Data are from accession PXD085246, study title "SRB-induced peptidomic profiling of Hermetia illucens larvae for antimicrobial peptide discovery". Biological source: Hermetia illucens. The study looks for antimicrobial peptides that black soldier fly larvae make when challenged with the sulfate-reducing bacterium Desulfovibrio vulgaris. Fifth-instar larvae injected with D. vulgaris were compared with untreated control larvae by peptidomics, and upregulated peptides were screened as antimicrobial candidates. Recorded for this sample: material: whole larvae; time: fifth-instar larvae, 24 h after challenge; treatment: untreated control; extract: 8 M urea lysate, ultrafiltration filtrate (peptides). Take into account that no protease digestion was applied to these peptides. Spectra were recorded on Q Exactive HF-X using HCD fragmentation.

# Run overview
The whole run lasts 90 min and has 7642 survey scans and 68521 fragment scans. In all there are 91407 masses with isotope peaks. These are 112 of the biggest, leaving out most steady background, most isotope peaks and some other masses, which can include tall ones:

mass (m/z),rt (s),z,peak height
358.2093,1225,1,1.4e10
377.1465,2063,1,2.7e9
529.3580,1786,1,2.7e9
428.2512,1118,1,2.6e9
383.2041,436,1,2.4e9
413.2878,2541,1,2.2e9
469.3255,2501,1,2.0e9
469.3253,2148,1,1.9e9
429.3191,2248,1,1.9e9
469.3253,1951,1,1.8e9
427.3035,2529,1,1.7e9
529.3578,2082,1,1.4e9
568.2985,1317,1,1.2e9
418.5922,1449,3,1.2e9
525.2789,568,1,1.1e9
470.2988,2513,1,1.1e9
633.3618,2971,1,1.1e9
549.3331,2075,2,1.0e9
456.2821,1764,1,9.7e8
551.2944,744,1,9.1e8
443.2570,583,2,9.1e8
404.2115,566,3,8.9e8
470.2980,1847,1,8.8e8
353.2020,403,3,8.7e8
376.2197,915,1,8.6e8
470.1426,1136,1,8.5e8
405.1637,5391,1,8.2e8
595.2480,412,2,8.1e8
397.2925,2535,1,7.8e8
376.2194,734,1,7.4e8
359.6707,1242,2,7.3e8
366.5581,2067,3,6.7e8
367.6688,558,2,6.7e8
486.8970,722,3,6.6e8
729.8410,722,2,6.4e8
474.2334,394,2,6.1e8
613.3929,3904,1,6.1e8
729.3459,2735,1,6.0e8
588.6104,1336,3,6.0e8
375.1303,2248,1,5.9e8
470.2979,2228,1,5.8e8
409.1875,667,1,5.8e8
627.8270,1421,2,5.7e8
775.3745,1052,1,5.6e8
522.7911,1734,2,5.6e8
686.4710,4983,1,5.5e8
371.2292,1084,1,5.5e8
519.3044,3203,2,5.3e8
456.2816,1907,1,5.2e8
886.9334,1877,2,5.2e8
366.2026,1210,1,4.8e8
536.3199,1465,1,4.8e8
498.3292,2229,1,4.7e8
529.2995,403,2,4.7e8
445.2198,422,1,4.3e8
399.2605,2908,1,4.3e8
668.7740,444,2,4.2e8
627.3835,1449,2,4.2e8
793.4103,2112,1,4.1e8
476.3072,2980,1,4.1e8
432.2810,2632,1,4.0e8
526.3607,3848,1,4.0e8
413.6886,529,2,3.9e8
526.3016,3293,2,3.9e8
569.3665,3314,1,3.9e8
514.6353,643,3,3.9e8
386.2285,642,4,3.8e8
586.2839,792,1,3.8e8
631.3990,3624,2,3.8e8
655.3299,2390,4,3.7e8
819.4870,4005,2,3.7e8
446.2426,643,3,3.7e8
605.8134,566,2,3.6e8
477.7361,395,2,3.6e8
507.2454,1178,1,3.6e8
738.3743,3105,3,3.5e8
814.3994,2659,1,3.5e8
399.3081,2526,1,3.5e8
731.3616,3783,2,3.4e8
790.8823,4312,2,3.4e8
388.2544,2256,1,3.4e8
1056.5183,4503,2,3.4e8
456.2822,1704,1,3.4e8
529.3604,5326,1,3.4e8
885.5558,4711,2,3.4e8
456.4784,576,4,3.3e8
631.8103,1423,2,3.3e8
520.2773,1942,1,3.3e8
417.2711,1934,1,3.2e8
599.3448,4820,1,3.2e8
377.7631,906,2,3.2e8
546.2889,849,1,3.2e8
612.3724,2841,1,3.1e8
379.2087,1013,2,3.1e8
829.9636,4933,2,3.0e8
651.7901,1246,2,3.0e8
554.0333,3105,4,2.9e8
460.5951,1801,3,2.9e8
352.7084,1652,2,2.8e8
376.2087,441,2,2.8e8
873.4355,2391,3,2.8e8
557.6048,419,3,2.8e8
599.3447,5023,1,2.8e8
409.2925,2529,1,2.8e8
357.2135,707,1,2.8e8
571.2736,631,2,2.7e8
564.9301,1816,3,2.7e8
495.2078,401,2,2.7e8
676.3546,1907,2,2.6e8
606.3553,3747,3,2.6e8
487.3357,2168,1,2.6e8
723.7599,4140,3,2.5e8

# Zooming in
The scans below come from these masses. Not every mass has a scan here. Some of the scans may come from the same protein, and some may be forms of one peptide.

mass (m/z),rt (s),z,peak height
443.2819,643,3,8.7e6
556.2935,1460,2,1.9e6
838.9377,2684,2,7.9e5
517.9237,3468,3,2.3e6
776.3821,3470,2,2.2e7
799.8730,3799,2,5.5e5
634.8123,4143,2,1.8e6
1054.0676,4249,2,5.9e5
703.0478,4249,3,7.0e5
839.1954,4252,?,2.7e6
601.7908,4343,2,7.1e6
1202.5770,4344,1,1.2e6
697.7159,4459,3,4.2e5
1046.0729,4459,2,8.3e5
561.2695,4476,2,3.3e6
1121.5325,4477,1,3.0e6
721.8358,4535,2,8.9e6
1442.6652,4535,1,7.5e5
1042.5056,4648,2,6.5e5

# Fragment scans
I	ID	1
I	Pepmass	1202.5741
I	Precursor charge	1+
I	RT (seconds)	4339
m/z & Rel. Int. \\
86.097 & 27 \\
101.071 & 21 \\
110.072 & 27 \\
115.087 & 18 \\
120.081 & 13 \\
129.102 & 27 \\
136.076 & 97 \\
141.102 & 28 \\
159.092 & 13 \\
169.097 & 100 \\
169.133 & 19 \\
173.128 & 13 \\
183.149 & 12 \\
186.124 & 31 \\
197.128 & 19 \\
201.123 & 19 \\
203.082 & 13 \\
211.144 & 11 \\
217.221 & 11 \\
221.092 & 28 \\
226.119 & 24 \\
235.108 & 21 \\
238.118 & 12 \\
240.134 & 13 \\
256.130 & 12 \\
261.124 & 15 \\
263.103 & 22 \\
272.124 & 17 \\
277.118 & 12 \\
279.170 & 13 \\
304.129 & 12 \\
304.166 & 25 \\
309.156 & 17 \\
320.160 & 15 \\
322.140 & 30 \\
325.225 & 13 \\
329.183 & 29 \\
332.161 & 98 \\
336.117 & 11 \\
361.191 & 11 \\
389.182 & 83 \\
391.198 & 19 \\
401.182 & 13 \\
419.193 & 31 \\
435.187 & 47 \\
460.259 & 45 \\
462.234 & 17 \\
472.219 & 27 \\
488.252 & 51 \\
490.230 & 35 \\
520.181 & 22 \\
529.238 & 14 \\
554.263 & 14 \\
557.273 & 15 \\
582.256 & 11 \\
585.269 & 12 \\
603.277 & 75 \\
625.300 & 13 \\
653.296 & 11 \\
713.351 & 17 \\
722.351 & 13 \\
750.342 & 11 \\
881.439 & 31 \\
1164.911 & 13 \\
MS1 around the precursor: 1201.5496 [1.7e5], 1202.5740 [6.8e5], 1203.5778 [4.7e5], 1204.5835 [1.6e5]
Fragment assignments:
- 279.170: y(2) +FL
- 713.351: y(6)
- 881.439: y(8) +PA
- 322.140: b(3) +SAY
- 419.193: b(4) +P
- 490.230: b(5) +A
- 653.296: b(6) +Y
- 472.219: b(5)-H2O
- 391.198: a(4)
- 462.234: a(5)
- 625.300: a(6)
- 272.124: internal-GVD
- 320.160: internal-YGV
- 332.161: internal-AYP
- 389.182: internal-PAYG
- 435.187: internal-YGVD
- 488.252: internal-PAYGV
- 603.277: internal-PAYGVD
- 86.097: imm(L/I)
- 120.081: imm(F)
- 136.076: imm(Y)
Possible peptides: {"SAYPAYGVDFL": "secure, 99%"}
From: Neuropeptide-like 4 (HERILL_LOCUS4698, A0A7R8YRK1)

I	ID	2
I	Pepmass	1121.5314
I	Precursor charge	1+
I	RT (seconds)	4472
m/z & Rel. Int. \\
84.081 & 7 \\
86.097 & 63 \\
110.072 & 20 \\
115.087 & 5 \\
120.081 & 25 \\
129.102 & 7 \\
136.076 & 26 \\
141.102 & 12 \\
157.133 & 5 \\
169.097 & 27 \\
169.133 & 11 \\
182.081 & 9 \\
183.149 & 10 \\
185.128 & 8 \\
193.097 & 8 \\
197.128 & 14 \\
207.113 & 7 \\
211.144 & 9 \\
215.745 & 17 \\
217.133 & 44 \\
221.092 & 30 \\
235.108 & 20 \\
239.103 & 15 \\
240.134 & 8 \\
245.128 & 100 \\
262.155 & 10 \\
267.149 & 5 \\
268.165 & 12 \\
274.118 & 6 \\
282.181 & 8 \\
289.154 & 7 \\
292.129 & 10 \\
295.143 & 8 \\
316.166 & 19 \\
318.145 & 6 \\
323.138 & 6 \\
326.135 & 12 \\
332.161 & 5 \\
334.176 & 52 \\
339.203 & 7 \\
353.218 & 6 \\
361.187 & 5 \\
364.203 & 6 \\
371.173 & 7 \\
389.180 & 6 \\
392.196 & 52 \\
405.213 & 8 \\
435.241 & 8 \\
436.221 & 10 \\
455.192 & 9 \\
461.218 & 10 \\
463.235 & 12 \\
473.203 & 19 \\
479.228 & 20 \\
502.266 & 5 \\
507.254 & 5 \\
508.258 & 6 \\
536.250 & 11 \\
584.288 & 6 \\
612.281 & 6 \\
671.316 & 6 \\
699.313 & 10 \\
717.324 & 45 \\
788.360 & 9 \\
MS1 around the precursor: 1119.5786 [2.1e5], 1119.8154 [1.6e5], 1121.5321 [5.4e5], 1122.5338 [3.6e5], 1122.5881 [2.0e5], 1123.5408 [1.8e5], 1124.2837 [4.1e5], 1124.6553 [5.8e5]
Fragment assignments:
- 182.081: y(1) +Y
- 239.103: y(2) +G
- 326.135: y(3) +S
- 473.203: y(4) +F
- 717.324: y(6) +PF
- 788.360: y(7) +A
- 221.092: b(2) +GY
- 334.176: b(3) +I
- 405.213: b(4) +A
- 502.266: b(5) +P
- 455.192: y(4)-H2O
- 699.313: y(6)-H2O
- 193.097: a(2)
- 274.118: internal-FSG-H2O
- 282.181: internal-IAP
- 292.129: internal-FSG
- 316.166: internal-APF
- 392.196: internal-PFF
- 463.235: internal-APFF
- 479.228: internal-PFFS
- 536.250: internal-PFFSG
- 86.097: imm(L/I)
- 120.081: imm(F)
- 136.076: imm(Y)
Possible peptides: {"GYIAPFFSGY": "secure, 99%"}
From: Neuropeptide-like 4 (HERILL_LOCUS4698, A0A7R8YRK1)

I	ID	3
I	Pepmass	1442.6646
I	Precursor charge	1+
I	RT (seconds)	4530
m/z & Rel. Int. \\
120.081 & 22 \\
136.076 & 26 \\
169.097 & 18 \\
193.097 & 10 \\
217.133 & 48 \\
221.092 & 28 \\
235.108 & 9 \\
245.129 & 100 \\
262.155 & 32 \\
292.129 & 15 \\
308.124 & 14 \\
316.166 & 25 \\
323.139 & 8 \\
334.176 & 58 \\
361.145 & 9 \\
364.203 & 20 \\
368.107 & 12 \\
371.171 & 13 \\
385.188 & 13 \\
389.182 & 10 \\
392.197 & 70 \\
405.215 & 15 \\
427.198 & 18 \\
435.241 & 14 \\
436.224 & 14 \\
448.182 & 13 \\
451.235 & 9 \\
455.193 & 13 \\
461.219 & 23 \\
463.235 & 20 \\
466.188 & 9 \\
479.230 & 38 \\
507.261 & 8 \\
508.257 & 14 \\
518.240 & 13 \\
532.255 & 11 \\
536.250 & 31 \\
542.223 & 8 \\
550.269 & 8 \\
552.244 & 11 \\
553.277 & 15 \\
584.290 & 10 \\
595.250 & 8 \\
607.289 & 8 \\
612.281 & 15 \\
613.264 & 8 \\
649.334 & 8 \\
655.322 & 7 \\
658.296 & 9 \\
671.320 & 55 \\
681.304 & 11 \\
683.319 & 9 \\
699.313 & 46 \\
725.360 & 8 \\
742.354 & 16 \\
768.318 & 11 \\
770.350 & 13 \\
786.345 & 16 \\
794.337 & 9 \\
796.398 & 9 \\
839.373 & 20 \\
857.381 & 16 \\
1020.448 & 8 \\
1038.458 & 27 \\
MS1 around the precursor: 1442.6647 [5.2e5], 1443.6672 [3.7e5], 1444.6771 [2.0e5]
Relative to scan 2, this peptide measures about 321.13 Da heavier. Shared peaks include that scan's b(2), b(3) and b(4). Shifted by that mass: that scan's y(4) to 794.337 (y(7) here), y(6) to 1038.458 (y(9) here).
Fragment assignments:
- 794.337: y(7)
- 1038.458: y(9) +PF
- 221.092: b(2) +GY
- 334.176: b(3) +I
- 405.215: b(4) +A
- 649.334: b(6) +PF
- 796.398: b(7) +F
- 235.108: y(2)-H2O
- 1020.448: y(9)-H2O
- 193.097: a(2)
- 120.081: imm(F)
- 136.076: imm(Y)
Possible peptides: {"GYIAPFFSGYSAY": "probable, 90%"}
From: Neuropeptide-like 4 (HERILL_LOCUS4698, A0A7R8YRK1)

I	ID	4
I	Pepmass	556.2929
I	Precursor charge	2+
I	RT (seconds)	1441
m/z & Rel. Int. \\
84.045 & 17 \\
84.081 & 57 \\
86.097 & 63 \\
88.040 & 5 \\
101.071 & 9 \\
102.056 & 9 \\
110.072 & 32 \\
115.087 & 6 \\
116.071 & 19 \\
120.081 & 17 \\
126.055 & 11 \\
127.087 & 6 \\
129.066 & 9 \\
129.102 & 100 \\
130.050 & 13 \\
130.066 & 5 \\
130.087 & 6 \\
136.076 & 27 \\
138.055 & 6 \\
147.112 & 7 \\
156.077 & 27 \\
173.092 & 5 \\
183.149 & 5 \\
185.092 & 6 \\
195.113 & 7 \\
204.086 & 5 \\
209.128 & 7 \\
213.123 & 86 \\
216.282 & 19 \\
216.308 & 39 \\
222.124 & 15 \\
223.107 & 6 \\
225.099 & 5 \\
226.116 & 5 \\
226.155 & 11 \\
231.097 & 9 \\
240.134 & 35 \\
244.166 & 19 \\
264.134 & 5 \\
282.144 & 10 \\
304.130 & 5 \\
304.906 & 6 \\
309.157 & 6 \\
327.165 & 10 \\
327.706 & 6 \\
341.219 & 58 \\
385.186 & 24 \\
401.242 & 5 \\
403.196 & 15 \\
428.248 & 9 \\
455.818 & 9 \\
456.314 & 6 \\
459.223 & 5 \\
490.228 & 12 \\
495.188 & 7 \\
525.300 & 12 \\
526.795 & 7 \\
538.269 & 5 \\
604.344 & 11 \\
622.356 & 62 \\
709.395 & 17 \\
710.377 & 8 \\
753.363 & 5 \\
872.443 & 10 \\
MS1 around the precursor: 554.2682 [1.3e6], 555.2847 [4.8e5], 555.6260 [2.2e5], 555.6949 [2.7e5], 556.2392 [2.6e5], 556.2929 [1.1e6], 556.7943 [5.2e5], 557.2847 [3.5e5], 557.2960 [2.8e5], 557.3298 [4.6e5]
Fragment assignments:
- 147.112: y(1) +K
- 244.166: y(2) +P
- 341.219: y(3) +P
- 428.248: y(4) +S
- 525.300: y(5) +P
- 622.356: y(6) +P
- 709.395: y(7) +S
- 872.443: y(8) +Y
- 240.134: b(2) +(pyro)-QK
- 403.196: b(3) +Y
- 490.228: b(4) +S
- 129.102: y(1)-H2O
- 130.087: y(1)-NH3
- 226.155: y(2)-H2O
- 604.344: y(6)-H2O
- 222.124: b(2)-H2O
- 223.107: b(2)-NH3
- 385.186: b(3)-H2O
- 753.363: b(7)-H2O
- 84.045: a(1)
- 264.134: internal-SPP-H2O
- 282.144: internal-SPP
- 84.081: imm(K-NH3)
- 101.071: imm(Q)
- 136.076: imm(Y)
Possible peptides: {"(pyro)-QKYSPPSPPK": "secure, 99%"}
From: DUF243 domain-containing protein (HERILL_LOCUS6701, A0A7R8YSF6)

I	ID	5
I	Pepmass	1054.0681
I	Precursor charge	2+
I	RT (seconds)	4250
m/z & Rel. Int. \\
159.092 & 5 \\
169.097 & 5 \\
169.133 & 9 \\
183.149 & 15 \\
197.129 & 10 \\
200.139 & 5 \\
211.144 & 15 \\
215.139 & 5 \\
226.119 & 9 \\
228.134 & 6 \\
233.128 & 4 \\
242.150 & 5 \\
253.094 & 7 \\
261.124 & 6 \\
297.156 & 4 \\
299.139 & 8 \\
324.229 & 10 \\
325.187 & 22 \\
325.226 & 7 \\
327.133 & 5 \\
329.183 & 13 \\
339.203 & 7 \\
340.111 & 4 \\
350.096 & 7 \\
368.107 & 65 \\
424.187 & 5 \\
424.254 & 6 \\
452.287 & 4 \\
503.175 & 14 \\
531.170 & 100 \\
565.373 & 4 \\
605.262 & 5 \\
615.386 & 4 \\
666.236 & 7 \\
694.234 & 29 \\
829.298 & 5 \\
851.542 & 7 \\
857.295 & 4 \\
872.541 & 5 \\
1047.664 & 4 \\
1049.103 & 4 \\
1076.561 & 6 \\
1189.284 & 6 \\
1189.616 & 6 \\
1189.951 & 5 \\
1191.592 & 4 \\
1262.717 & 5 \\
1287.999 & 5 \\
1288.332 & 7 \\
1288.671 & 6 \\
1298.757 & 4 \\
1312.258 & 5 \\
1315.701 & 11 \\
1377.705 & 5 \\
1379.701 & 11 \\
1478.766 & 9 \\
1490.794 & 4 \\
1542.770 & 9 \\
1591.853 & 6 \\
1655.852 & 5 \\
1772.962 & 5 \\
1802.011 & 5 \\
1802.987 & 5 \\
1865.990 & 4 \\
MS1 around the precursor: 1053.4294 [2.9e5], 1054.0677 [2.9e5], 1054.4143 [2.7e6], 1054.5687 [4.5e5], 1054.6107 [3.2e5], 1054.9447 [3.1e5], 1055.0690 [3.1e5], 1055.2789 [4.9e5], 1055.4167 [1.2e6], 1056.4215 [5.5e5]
Fragment assignments:
- 872.541: y(8)
- 1379.701: y(13)
- 1542.770: y(14) +Y
- 1655.852: y(15) +L
- 1865.990: y(17) +PI
- 242.150: b(2) +(ac)-AK
- 339.203: b(3) +P
- 452.287: b(4) +I
- 565.373: b(5) +L
- 1315.701: y(13)-CH4SO
- 1478.766: y(14)-CH4SO
- 1591.853: y(15)-CH4SO
Possible peptides: {"(ac)-AKPILYGSEM(ox)SPAVRAVFL": "probable, 90%"}
From: Uncharacterized protein (HERILL_LOCUS6140, A0A7R8YRX3)

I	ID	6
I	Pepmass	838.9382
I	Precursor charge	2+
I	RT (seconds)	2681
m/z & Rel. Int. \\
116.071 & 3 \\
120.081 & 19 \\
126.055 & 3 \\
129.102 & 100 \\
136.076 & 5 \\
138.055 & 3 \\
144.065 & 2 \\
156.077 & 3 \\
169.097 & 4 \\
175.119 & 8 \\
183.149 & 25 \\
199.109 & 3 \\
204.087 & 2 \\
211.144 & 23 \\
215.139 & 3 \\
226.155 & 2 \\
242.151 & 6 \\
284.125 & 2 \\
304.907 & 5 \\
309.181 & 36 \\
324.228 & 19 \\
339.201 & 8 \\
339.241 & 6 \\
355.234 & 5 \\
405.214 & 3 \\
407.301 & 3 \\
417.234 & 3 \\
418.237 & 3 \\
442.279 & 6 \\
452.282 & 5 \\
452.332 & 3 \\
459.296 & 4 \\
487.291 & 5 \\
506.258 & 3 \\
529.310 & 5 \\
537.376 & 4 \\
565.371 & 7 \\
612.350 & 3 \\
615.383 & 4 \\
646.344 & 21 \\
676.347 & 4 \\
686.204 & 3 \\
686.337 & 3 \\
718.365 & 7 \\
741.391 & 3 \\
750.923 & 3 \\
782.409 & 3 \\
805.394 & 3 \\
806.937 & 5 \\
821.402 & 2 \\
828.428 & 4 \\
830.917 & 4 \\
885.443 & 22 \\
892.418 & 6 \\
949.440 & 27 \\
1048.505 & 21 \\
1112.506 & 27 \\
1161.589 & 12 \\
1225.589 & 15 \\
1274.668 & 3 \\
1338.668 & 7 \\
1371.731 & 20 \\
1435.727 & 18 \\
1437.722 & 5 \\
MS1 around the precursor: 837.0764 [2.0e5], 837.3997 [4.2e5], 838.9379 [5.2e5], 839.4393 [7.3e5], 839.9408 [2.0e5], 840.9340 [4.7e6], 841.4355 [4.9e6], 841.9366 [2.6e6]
Compared with scan 5, this peptide measures about 430.26 Da lighter. Recurring here: that scan's b(2), b(3), b(4) and b(5). Moved by the same mass: that scan's y(8) to 442.279 (y(4) here), y(13) to 949.440 (y(9) here), y(14) to 1112.506 (y(10) here), y(15) to 1225.589 (y(11) here), y(17) to 1435.727 (y(13) here).
Fragment assignments:
- 175.119: y(1) +R
- 442.279: y(4) +PAV
- 529.310: y(5) +S
- 676.347: y(6) +M(ox)
- 805.394: y(7) +E
- 892.418: y(8) +S
- 949.440: y(9) +G
- 1112.506: y(10) +Y
- 1225.589: y(11) +L
- 1338.668: y(12) +I
- 1435.727: y(13) +P
- 718.365: y(13)++
- 782.409: y(14)++ +K
- 242.151: b(2) +(ac)-AK
- 339.201: b(3) +P
- 452.282: b(4) +I
- 565.371: b(5) +L
- 612.350: y(6)-CH4SO
- 741.391: y(7)-CH4SO
- 885.443: y(9)-CH4SO
- 1048.505: y(10)-CH4SO
- 1161.589: y(11)-CH4SO
- 1274.668: y(12)-CH4SO
- 1371.731: y(13)-CH4SO
- 537.376: a(5)
- 806.937: parent-CH4SO++
- 324.228: internal-PIL
- 339.241: internal-KPI
- 487.291: internal-PILY
- 136.076: imm(Y)
Possible peptides: {"(ac)-AKPILYGSEM(ox)SPAVR": "secure, 99%"}
From: Uncharacterized protein (HERILL_LOCUS6140, A0A7R8YRX3)

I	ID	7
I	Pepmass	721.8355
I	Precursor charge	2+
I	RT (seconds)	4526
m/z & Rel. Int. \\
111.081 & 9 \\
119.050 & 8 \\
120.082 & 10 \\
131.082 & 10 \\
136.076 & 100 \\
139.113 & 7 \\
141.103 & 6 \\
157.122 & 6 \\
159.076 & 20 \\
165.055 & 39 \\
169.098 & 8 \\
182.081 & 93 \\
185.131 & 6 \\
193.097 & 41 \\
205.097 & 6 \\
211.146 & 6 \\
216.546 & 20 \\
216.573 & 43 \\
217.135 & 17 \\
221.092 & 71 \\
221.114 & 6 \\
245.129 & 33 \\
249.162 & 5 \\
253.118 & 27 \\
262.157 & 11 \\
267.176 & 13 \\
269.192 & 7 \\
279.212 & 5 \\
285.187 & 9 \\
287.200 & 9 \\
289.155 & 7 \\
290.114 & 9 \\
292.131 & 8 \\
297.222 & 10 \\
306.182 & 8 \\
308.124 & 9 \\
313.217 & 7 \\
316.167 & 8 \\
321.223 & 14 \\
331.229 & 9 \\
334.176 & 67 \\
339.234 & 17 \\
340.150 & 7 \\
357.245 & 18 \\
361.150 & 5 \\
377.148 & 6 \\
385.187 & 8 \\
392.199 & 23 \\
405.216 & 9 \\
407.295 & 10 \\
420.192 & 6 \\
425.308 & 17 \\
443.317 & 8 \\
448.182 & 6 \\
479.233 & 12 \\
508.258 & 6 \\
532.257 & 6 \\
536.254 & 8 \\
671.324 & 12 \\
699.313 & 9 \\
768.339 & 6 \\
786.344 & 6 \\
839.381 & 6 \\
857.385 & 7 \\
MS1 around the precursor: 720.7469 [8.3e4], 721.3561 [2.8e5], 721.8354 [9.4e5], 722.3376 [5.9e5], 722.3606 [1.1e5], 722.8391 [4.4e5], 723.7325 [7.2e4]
The same neutral mass as scan 3, at another charge and at about the same time. Shared peaks include that scan's b(2), b(3) and b(4).
Fragment assignments:
- 182.081: y(1) +Y
- 253.118: y(2) +A
- 340.150: y(3) +S
- 221.092: b(2) +GY
- 334.176: b(3) +I
- 405.216: b(4) +A
- 316.167: b(3)-H2O
- 193.097: a(2)
- 306.182: a(3)
- 131.082: internal-SA-CO
- 141.103: internal-AP-CO
- 159.076: internal-SA
- 169.098: internal-AP
- 217.135: internal-PF-CO
- 245.129: internal-PF
- 290.114: internal-SGY-H2O
- 292.131: internal-FSG
- 308.124: internal-SGY
- 392.199: internal-PFF
- 479.233: internal-PFFS
- 536.254: internal-PFFSG
- 699.313: internal-PFFSGY
- 120.082: imm(F)
- 136.076: imm(Y)
Possible peptides: {"GYIAPFFSGYSAY": "secure, 99%"}
From: Neuropeptide-like 4 (HERILL_LOCUS4698, A0A7R8YRK1)

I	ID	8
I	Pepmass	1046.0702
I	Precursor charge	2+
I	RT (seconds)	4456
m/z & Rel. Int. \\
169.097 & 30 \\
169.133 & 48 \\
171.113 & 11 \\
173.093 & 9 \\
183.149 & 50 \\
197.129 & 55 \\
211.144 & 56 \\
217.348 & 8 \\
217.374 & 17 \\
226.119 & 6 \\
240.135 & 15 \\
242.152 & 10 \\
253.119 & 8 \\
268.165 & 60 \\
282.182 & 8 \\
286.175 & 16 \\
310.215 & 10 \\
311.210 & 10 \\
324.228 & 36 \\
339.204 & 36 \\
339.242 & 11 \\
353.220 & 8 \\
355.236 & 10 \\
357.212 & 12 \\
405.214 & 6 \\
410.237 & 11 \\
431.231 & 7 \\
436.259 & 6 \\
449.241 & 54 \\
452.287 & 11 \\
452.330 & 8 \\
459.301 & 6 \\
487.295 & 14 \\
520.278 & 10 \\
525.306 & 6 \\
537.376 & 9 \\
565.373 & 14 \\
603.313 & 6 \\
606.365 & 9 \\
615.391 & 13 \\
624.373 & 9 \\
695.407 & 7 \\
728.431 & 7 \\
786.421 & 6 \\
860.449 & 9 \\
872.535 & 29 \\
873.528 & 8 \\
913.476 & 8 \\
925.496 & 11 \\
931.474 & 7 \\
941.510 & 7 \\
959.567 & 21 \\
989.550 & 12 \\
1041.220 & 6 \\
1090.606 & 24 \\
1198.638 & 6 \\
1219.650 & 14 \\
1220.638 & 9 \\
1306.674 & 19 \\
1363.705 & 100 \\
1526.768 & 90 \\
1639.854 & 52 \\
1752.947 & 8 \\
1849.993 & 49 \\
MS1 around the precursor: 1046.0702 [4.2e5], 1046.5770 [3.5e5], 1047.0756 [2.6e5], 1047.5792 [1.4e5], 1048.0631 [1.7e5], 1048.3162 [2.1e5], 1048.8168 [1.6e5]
Relative to scan 5, this peptide measures about 16.00 Da lighter. The peaks in common include that scan's b(2), b(3), b(4), b(5) and y(8). Shifted by that mass: that scan's y(13) to 1363.705, y(14) to 1526.768, y(15) to 1639.854, y(17) to 1849.993.
Fragment assignments:
- 872.535: y(8)
- 959.567: y(9) +S
- 1090.606: y(10) +M
- 1219.650: y(11) +E
- 1306.674: y(12) +S
- 1363.705: y(13) +G
- 1526.768: y(14) +Y
- 1639.854: y(15) +L
- 1752.947: y(16) +I
- 1849.993: y(17) +P
- 925.496: y(17)++
- 989.550: y(18)++ +K
- 242.152: b(2) +(ac)-AK
- 339.204: b(3) +P
- 452.287: b(4) +I
- 565.373: b(5) +L
- 728.431: b(6) +Y
- 311.210: a(3)
- 537.376: a(5)
- 169.097: internal-PA
- 171.113: internal-AV
- 183.149: internal-PI-CO
- 211.144: internal-PI
- 268.165: internal-PAV
- 324.228: internal-PIL
- 339.242: internal-KPI
- 487.295: internal-PILY
Possible peptides: {"(ac)-AKPILYGSEMSPAVRAVFL": "secure, 98%"}
From: Uncharacterized protein (HERILL_LOCUS6140, A0A7R8YRX3)

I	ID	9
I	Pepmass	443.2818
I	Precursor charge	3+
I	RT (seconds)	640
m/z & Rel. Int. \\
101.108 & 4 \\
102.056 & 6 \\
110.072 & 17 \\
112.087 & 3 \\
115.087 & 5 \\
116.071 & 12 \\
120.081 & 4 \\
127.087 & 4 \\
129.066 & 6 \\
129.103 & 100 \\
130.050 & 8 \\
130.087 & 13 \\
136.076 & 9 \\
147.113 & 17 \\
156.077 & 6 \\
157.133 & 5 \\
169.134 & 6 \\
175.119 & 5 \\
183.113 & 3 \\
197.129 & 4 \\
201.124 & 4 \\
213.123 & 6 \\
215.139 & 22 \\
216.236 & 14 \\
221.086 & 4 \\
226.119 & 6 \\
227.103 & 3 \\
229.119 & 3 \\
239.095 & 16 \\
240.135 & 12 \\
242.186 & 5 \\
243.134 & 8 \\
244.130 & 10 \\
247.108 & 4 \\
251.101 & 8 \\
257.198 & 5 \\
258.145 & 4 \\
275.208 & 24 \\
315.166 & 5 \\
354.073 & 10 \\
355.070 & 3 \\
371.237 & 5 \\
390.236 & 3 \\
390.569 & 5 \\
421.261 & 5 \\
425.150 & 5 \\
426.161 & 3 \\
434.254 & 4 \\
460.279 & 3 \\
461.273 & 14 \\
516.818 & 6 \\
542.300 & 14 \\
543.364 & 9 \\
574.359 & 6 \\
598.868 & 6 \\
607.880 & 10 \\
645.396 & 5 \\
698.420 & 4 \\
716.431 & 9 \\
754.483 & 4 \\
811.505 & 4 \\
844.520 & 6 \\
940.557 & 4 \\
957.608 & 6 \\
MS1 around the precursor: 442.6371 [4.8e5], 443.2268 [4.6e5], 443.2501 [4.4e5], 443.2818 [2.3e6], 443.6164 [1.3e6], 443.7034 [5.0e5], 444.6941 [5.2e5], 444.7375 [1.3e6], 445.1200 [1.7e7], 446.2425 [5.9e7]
Fragment assignments:
- 147.113: y(1) +K
- 275.208: y(2) +K
- 390.236: y(3) +D
- 461.273: y(4) +A
- 574.359: y(5) +I
- 645.396: y(6) +A
- 716.431: y(7) +A
- 844.520: y(8) +K
- 957.608: y(9) +L
- 607.880: y(11)++ +EK
- 243.134: b(2) +IE
- 754.483: b(7)
- 129.103: y(1)-H2O
- 130.087: y(1)-NH3
- 257.198: y(2)-H2O
- 698.420: y(7)-H2O
- 598.868: y(11)-H2O++
- 215.139: a(2)
- 315.166: internal-ADK
- 101.108: imm(K)
- 102.056: imm(E)
Possible peptides: {"IEKLKAAIADKK": "secure, 99%"}
From: Uncharacterized protein (HERILL_LOCUS6140, A0A7R8YRX3)

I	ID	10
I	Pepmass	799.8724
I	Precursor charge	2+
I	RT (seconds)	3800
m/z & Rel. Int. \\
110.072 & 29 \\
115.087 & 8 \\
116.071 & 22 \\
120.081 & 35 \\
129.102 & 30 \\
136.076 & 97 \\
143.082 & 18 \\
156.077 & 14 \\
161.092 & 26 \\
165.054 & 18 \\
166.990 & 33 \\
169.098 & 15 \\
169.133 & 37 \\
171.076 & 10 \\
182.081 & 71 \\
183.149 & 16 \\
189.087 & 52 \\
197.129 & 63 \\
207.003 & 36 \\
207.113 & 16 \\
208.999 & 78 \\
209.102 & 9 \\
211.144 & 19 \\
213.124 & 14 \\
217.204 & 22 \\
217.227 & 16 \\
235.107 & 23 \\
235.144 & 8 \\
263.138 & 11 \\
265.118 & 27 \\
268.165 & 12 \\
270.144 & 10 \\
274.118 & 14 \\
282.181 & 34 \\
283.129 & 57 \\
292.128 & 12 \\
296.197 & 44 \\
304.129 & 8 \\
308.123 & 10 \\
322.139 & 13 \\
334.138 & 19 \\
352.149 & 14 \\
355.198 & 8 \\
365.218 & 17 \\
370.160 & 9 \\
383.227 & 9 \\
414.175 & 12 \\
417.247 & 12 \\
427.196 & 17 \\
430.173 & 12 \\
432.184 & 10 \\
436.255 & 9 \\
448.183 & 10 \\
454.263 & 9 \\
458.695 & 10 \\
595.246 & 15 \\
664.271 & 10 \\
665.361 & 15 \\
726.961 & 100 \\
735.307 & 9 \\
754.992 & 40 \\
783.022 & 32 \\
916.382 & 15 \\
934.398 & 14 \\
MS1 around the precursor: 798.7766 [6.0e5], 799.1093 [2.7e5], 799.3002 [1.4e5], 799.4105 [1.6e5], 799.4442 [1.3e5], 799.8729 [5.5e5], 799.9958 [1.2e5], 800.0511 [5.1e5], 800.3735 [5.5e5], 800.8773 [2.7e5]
Fragment assignments:
- 182.081: y(1) +Y
- 283.129: y(2) +T
- 370.160: y(3) +S
- 235.107: b(2) +FS
- 292.128: b(3) +G
- 934.398: b(9)
- 265.118: y(2)-H2O
- 352.149: y(3)-H2O
- 274.118: b(3)-H2O
- 595.246: b(6)-H2O
- 916.382: b(9)-H2O
- 207.113: a(2)
- 268.165: internal-APV
- 296.197: internal-PVV
- 304.129: internal-YSA-H2O
- 308.123: internal-SGY
- 322.139: internal-YSA
- 355.198: internal-SAPV
- 383.227: internal-PVVS
- 120.081: imm(F)
- 136.076: imm(Y)
Possible peptides: {"FSGYSAYSAPVVSTY": "probable, 90%"}
From: Neuropeptide-like 4 (HERILL_LOCUS4698, A0A7R8YRK1)

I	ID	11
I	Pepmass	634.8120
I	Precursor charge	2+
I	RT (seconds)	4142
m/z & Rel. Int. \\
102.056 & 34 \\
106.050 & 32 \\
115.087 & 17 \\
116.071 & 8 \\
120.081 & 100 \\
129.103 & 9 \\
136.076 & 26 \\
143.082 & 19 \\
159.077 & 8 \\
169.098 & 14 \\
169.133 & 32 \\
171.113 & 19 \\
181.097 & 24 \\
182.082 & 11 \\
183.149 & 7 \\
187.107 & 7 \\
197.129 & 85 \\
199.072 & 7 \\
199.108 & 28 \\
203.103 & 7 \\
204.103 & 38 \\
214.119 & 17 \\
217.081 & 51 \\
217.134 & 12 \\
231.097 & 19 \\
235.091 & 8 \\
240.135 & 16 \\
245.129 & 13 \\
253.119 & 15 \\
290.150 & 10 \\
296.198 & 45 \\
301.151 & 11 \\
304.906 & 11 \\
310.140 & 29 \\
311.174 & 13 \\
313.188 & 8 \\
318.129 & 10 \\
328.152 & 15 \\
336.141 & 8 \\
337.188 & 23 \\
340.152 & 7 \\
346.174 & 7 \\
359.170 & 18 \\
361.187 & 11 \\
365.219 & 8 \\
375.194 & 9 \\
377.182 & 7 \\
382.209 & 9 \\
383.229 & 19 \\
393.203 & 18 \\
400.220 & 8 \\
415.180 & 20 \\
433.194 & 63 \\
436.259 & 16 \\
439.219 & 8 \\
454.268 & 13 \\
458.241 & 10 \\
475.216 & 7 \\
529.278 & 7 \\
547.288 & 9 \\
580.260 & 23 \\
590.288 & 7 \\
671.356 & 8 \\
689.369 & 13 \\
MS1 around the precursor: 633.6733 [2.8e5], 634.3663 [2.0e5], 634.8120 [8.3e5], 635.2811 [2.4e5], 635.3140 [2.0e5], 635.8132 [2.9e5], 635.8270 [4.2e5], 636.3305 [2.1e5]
Fragment assignments:
- 106.050: y(1) +S
- 235.091: y(2) +E
- 336.141: y(3) +T
- 433.194: y(4) +P
- 580.260: y(5) +F
- 143.082: b(2) +AA
- 290.150: b(3) +F
- 377.182: b(4) +S
- 590.288: b(6) +VN
- 689.369: b(7) +V
- 217.081: y(2)-H2O
- 318.129: y(3)-H2O
- 415.180: y(4)-H2O
- 359.170: b(4)-H2O
- 458.241: b(5)-H2O
- 671.356: b(7)-H2O
- 115.087: a(2)
- 301.151: internal-SVN
- 310.140: internal-PTE-H2O
- 313.188: internal-VNV
- 328.152: internal-PTE
- 346.174: internal-FPT
- 361.187: internal-NVF
- 400.220: internal-SVNV
- 475.216: internal-FPTE
- 102.056: imm(E)
- 120.081: imm(F)
Possible peptides: {"AAFSVNVFPTES": "secure, 99%"}
From: non-specific serine/threonine protein kinase (HERILL_LOCUS16416, A0A7R8Z362)

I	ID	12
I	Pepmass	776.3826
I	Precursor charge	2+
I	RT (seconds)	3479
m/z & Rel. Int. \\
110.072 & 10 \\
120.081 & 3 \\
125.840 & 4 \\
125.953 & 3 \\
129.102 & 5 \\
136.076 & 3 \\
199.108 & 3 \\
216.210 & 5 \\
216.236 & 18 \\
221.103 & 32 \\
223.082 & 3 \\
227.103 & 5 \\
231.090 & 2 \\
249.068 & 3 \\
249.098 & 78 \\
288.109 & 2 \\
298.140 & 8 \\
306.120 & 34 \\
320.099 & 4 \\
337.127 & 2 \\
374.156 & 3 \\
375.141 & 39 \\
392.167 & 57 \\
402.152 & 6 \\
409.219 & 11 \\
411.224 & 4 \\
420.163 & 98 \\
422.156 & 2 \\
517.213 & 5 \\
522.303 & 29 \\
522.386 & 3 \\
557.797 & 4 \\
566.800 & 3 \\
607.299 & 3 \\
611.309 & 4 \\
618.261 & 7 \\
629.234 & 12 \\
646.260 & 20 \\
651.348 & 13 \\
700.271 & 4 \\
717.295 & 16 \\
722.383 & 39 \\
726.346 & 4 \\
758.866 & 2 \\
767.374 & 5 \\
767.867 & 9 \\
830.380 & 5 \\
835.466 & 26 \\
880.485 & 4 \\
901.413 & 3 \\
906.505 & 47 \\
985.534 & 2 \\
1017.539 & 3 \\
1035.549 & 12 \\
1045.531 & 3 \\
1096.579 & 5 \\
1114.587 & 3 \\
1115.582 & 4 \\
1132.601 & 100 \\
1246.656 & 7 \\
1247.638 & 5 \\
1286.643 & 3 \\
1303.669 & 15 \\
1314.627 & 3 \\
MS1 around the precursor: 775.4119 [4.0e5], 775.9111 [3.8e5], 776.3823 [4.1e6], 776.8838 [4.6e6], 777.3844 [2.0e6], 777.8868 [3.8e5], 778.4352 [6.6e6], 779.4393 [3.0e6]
Fragment assignments:
- 409.219: y(3) +RSF
- 522.303: y(4) +I
- 651.348: y(5) +E
- 722.383: y(6) +A
- 835.466: y(7) +L
- 906.505: y(8) +A
- 1035.549: y(9) +E
- 1132.601: y(10) +P
- 566.800: y(10)++
- 1303.669: y(12) +GN
- 249.098: b(2) +(pyro)-QH
- 306.120: b(3) +G
- 420.163: b(4) +N
- 517.213: b(5) +P
- 646.260: b(6) +E
- 717.295: b(7) +A
- 830.380: b(8) +L
- 901.413: b(9) +A
- 1017.539: y(9)-H2O
- 1114.587: y(10)-H2O
- 1115.582: y(10)-NH3
- 557.797: y(10)-H2O++
- 1286.643: y(12)-NH3
- 231.090: b(2)-H2O
- 288.109: b(3)-H2O
- 402.152: b(4)-H2O
- 629.234: b(6)-NH3
- 700.271: b(7)-NH3
- 221.103: a(2)
- 392.167: a(4)
- 618.261: a(6)
- 767.374: parent-H2O++
- 767.867: parent-NH3++
- 199.108: internal-PE-CO
- 227.103: internal-PE
- 298.140: internal-PEA
- 411.224: internal-PEAL
- 110.072: imm(H)
- 120.081: imm(F)
Possible peptides: {"(pyro)-QHGNPEALAEIRSF": "secure, 99%"}
From: Uncharacterized protein (HERILL_LOCUS13160, A0A7R8Z063)

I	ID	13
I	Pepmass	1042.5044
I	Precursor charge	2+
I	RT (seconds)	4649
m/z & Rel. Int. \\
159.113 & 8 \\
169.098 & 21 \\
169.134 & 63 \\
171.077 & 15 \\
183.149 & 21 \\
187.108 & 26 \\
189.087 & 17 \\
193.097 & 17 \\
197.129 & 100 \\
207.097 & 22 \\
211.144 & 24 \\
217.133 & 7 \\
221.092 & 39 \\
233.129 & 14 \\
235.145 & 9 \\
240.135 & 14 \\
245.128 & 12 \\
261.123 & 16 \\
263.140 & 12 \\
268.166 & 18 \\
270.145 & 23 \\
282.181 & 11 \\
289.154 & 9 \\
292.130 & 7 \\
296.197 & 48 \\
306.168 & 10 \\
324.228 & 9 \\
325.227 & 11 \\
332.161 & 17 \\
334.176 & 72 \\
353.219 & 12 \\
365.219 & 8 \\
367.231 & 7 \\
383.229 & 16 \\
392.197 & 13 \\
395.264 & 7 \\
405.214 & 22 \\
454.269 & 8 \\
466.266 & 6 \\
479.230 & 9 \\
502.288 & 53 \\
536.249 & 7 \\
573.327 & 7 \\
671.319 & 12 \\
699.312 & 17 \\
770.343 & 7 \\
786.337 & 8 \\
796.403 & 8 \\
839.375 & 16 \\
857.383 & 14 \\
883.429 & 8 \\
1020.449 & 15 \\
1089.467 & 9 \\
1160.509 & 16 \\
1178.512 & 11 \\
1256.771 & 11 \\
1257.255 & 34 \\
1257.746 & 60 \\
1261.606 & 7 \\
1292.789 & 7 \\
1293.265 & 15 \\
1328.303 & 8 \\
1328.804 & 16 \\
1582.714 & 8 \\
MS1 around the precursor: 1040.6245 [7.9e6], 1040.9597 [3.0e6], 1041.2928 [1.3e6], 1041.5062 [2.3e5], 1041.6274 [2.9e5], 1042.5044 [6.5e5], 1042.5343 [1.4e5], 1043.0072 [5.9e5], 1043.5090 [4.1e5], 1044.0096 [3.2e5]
Relative to scan 3, the neutral mass is about 641.34 Da heavier. The peaks in common include scan 3's b(2), b(3), b(4) and b(7).
Fragment assignments:
- 207.097: y(2) +ST
- 306.168: y(3) +V
- 502.288: y(5) +PV
- 573.327: y(6) +A
- 221.092: b(2) +GY
- 334.176: b(3) +I
- 405.214: b(4) +A
- 796.403: b(7) +PFF
- 883.429: b(8) +S
- 1582.714: b(15)
- 189.087: y(2)-H2O
- 193.097: a(2)
- 268.166: internal-APV
- 282.181: internal-IAP
- 292.130: internal-FSG
- 296.197: internal-PVV
- 383.229: internal-PVVS
- 392.197: internal-PFF
- 479.230: internal-PFFS
- 536.249: internal-PFFSG
- 699.312: internal-PFFSGY
Possible peptides: {"GYIAPFFSGYSAYSAPVVST": "secure, 99%"}
From: Neuropeptide-like 4 (HERILL_LOCUS4698, A0A7R8YRK1)

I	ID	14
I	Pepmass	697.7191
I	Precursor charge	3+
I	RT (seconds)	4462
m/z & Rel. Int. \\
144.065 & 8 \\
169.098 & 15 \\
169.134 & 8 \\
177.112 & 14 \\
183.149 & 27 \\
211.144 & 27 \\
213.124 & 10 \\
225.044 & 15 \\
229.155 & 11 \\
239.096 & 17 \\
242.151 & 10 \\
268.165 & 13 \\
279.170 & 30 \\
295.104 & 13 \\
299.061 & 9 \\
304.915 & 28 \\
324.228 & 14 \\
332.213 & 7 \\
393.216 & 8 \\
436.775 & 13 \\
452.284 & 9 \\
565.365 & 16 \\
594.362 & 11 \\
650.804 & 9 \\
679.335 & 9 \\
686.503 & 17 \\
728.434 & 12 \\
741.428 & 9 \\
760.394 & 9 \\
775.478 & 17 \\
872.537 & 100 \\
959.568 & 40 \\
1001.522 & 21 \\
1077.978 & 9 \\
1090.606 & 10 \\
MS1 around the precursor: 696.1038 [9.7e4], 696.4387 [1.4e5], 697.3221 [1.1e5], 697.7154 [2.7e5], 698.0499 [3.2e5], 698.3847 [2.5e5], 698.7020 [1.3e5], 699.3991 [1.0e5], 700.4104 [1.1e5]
Same neutral mass as scan 8, in a different charge state and at about the same time. Shared peaks include that scan's b(2), b(4), b(5), b(6), y(8), y(9) and y(10).
Fragment assignments:
- 279.170: y(2) +FL
- 775.478: y(7)
- 872.537: y(8) +P
- 436.775: y(8)++
- 959.568: y(9) +S
- 1090.606: y(10) +M
- 242.151: b(2) +(ac)-AK
- 452.284: b(4) +PI
- 565.365: b(5) +L
- 728.434: b(6) +Y
- 1001.522: b(9) +GSE
- 169.098: internal-PA
- 183.149: internal-PI-CO
- 211.144: internal-PI
- 268.165: internal-PAV
- 324.228: internal-PIL
Possible peptides: {"(ac)-AKPILYGSEMSPAVRAVFL": "secure, 99%"}
From: Uncharacterized protein (HERILL_LOCUS6140, A0A7R8YRX3)

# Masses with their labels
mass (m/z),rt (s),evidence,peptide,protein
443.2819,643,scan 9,IEKLKAAIADKK,Uncharacterized protein (A0A7R8YRX3)
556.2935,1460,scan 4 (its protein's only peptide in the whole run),(pyro)-QKYSPPSPPK,DUF243 domain-containing protein (A0A7R8YSF6) (rests on one peptide)
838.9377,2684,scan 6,(ac)-AKPILYGSEM(ox)SPAVR,Uncharacterized protein (A0A7R8YRX3)
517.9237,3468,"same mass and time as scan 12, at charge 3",(pyro)-QHGNPEALAEIRSF,Uncharacterized protein (A0A7R8Z063)
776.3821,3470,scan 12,(pyro)-QHGNPEALAEIRSF,Uncharacterized protein (A0A7R8Z063)
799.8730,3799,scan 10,FSGYSAYSAPVVSTY,Neuropeptide-like 4 (A0A7R8YRK1)
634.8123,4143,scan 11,AAFSVNVFPTES,non-specific serine/threonine protein kinase (A0A7R8Z362)
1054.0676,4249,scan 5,(ac)-AKPILYGSEM(ox)SPAVRAVFL,Uncharacterized protein (A0A7R8YRX3)
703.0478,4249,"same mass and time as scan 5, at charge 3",(ac)-AKPILYGSEM(ox)SPAVRAVFL,Uncharacterized protein (A0A7R8YRX3)
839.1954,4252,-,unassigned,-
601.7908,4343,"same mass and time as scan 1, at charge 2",SAYPAYGVDFL,Neuropeptide-like 4 (A0A7R8YRK1)
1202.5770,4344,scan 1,SAYPAYGVDFL,Neuropeptide-like 4 (A0A7R8YRK1)
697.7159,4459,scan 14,(ac)-AKPILYGSEMSPAVRAVFL,Uncharacterized protein (A0A7R8YRX3)
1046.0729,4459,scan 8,(ac)-AKPILYGSEMSPAVRAVFL,Uncharacterized protein (A0A7R8YRX3)
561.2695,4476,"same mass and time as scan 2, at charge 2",GYIAPFFSGY,Neuropeptide-like 4 (A0A7R8YRK1)
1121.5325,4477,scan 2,GYIAPFFSGY,Neuropeptide-like 4 (A0A7R8YRK1)
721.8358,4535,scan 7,GYIAPFFSGYSAY,Neuropeptide-like 4 (A0A7R8YRK1)
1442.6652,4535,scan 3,GYIAPFFSGYSAY,Neuropeptide-like 4 (A0A7R8YRK1)
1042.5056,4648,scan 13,GYIAPFFSGYSAYSAPVVST,Neuropeptide-like 4 (A0A7R8YRK1)

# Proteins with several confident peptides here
- Scans 1, 2, 3, 7, 10 and 13: 5 peptides of Neuropeptide-like 4 (HERILL_LOCUS4698, A0A7R8YRK1). These scans cover residues 17-37 and 59-69 of its 73 residues.
- Scans 5, 6, 8, 9 and 14: 3 peptides of Uncharacterized protein (HERILL_LOCUS6140, A0A7R8YRX3). These scans cover residues 2-20 and 211-222 of its 222 residues.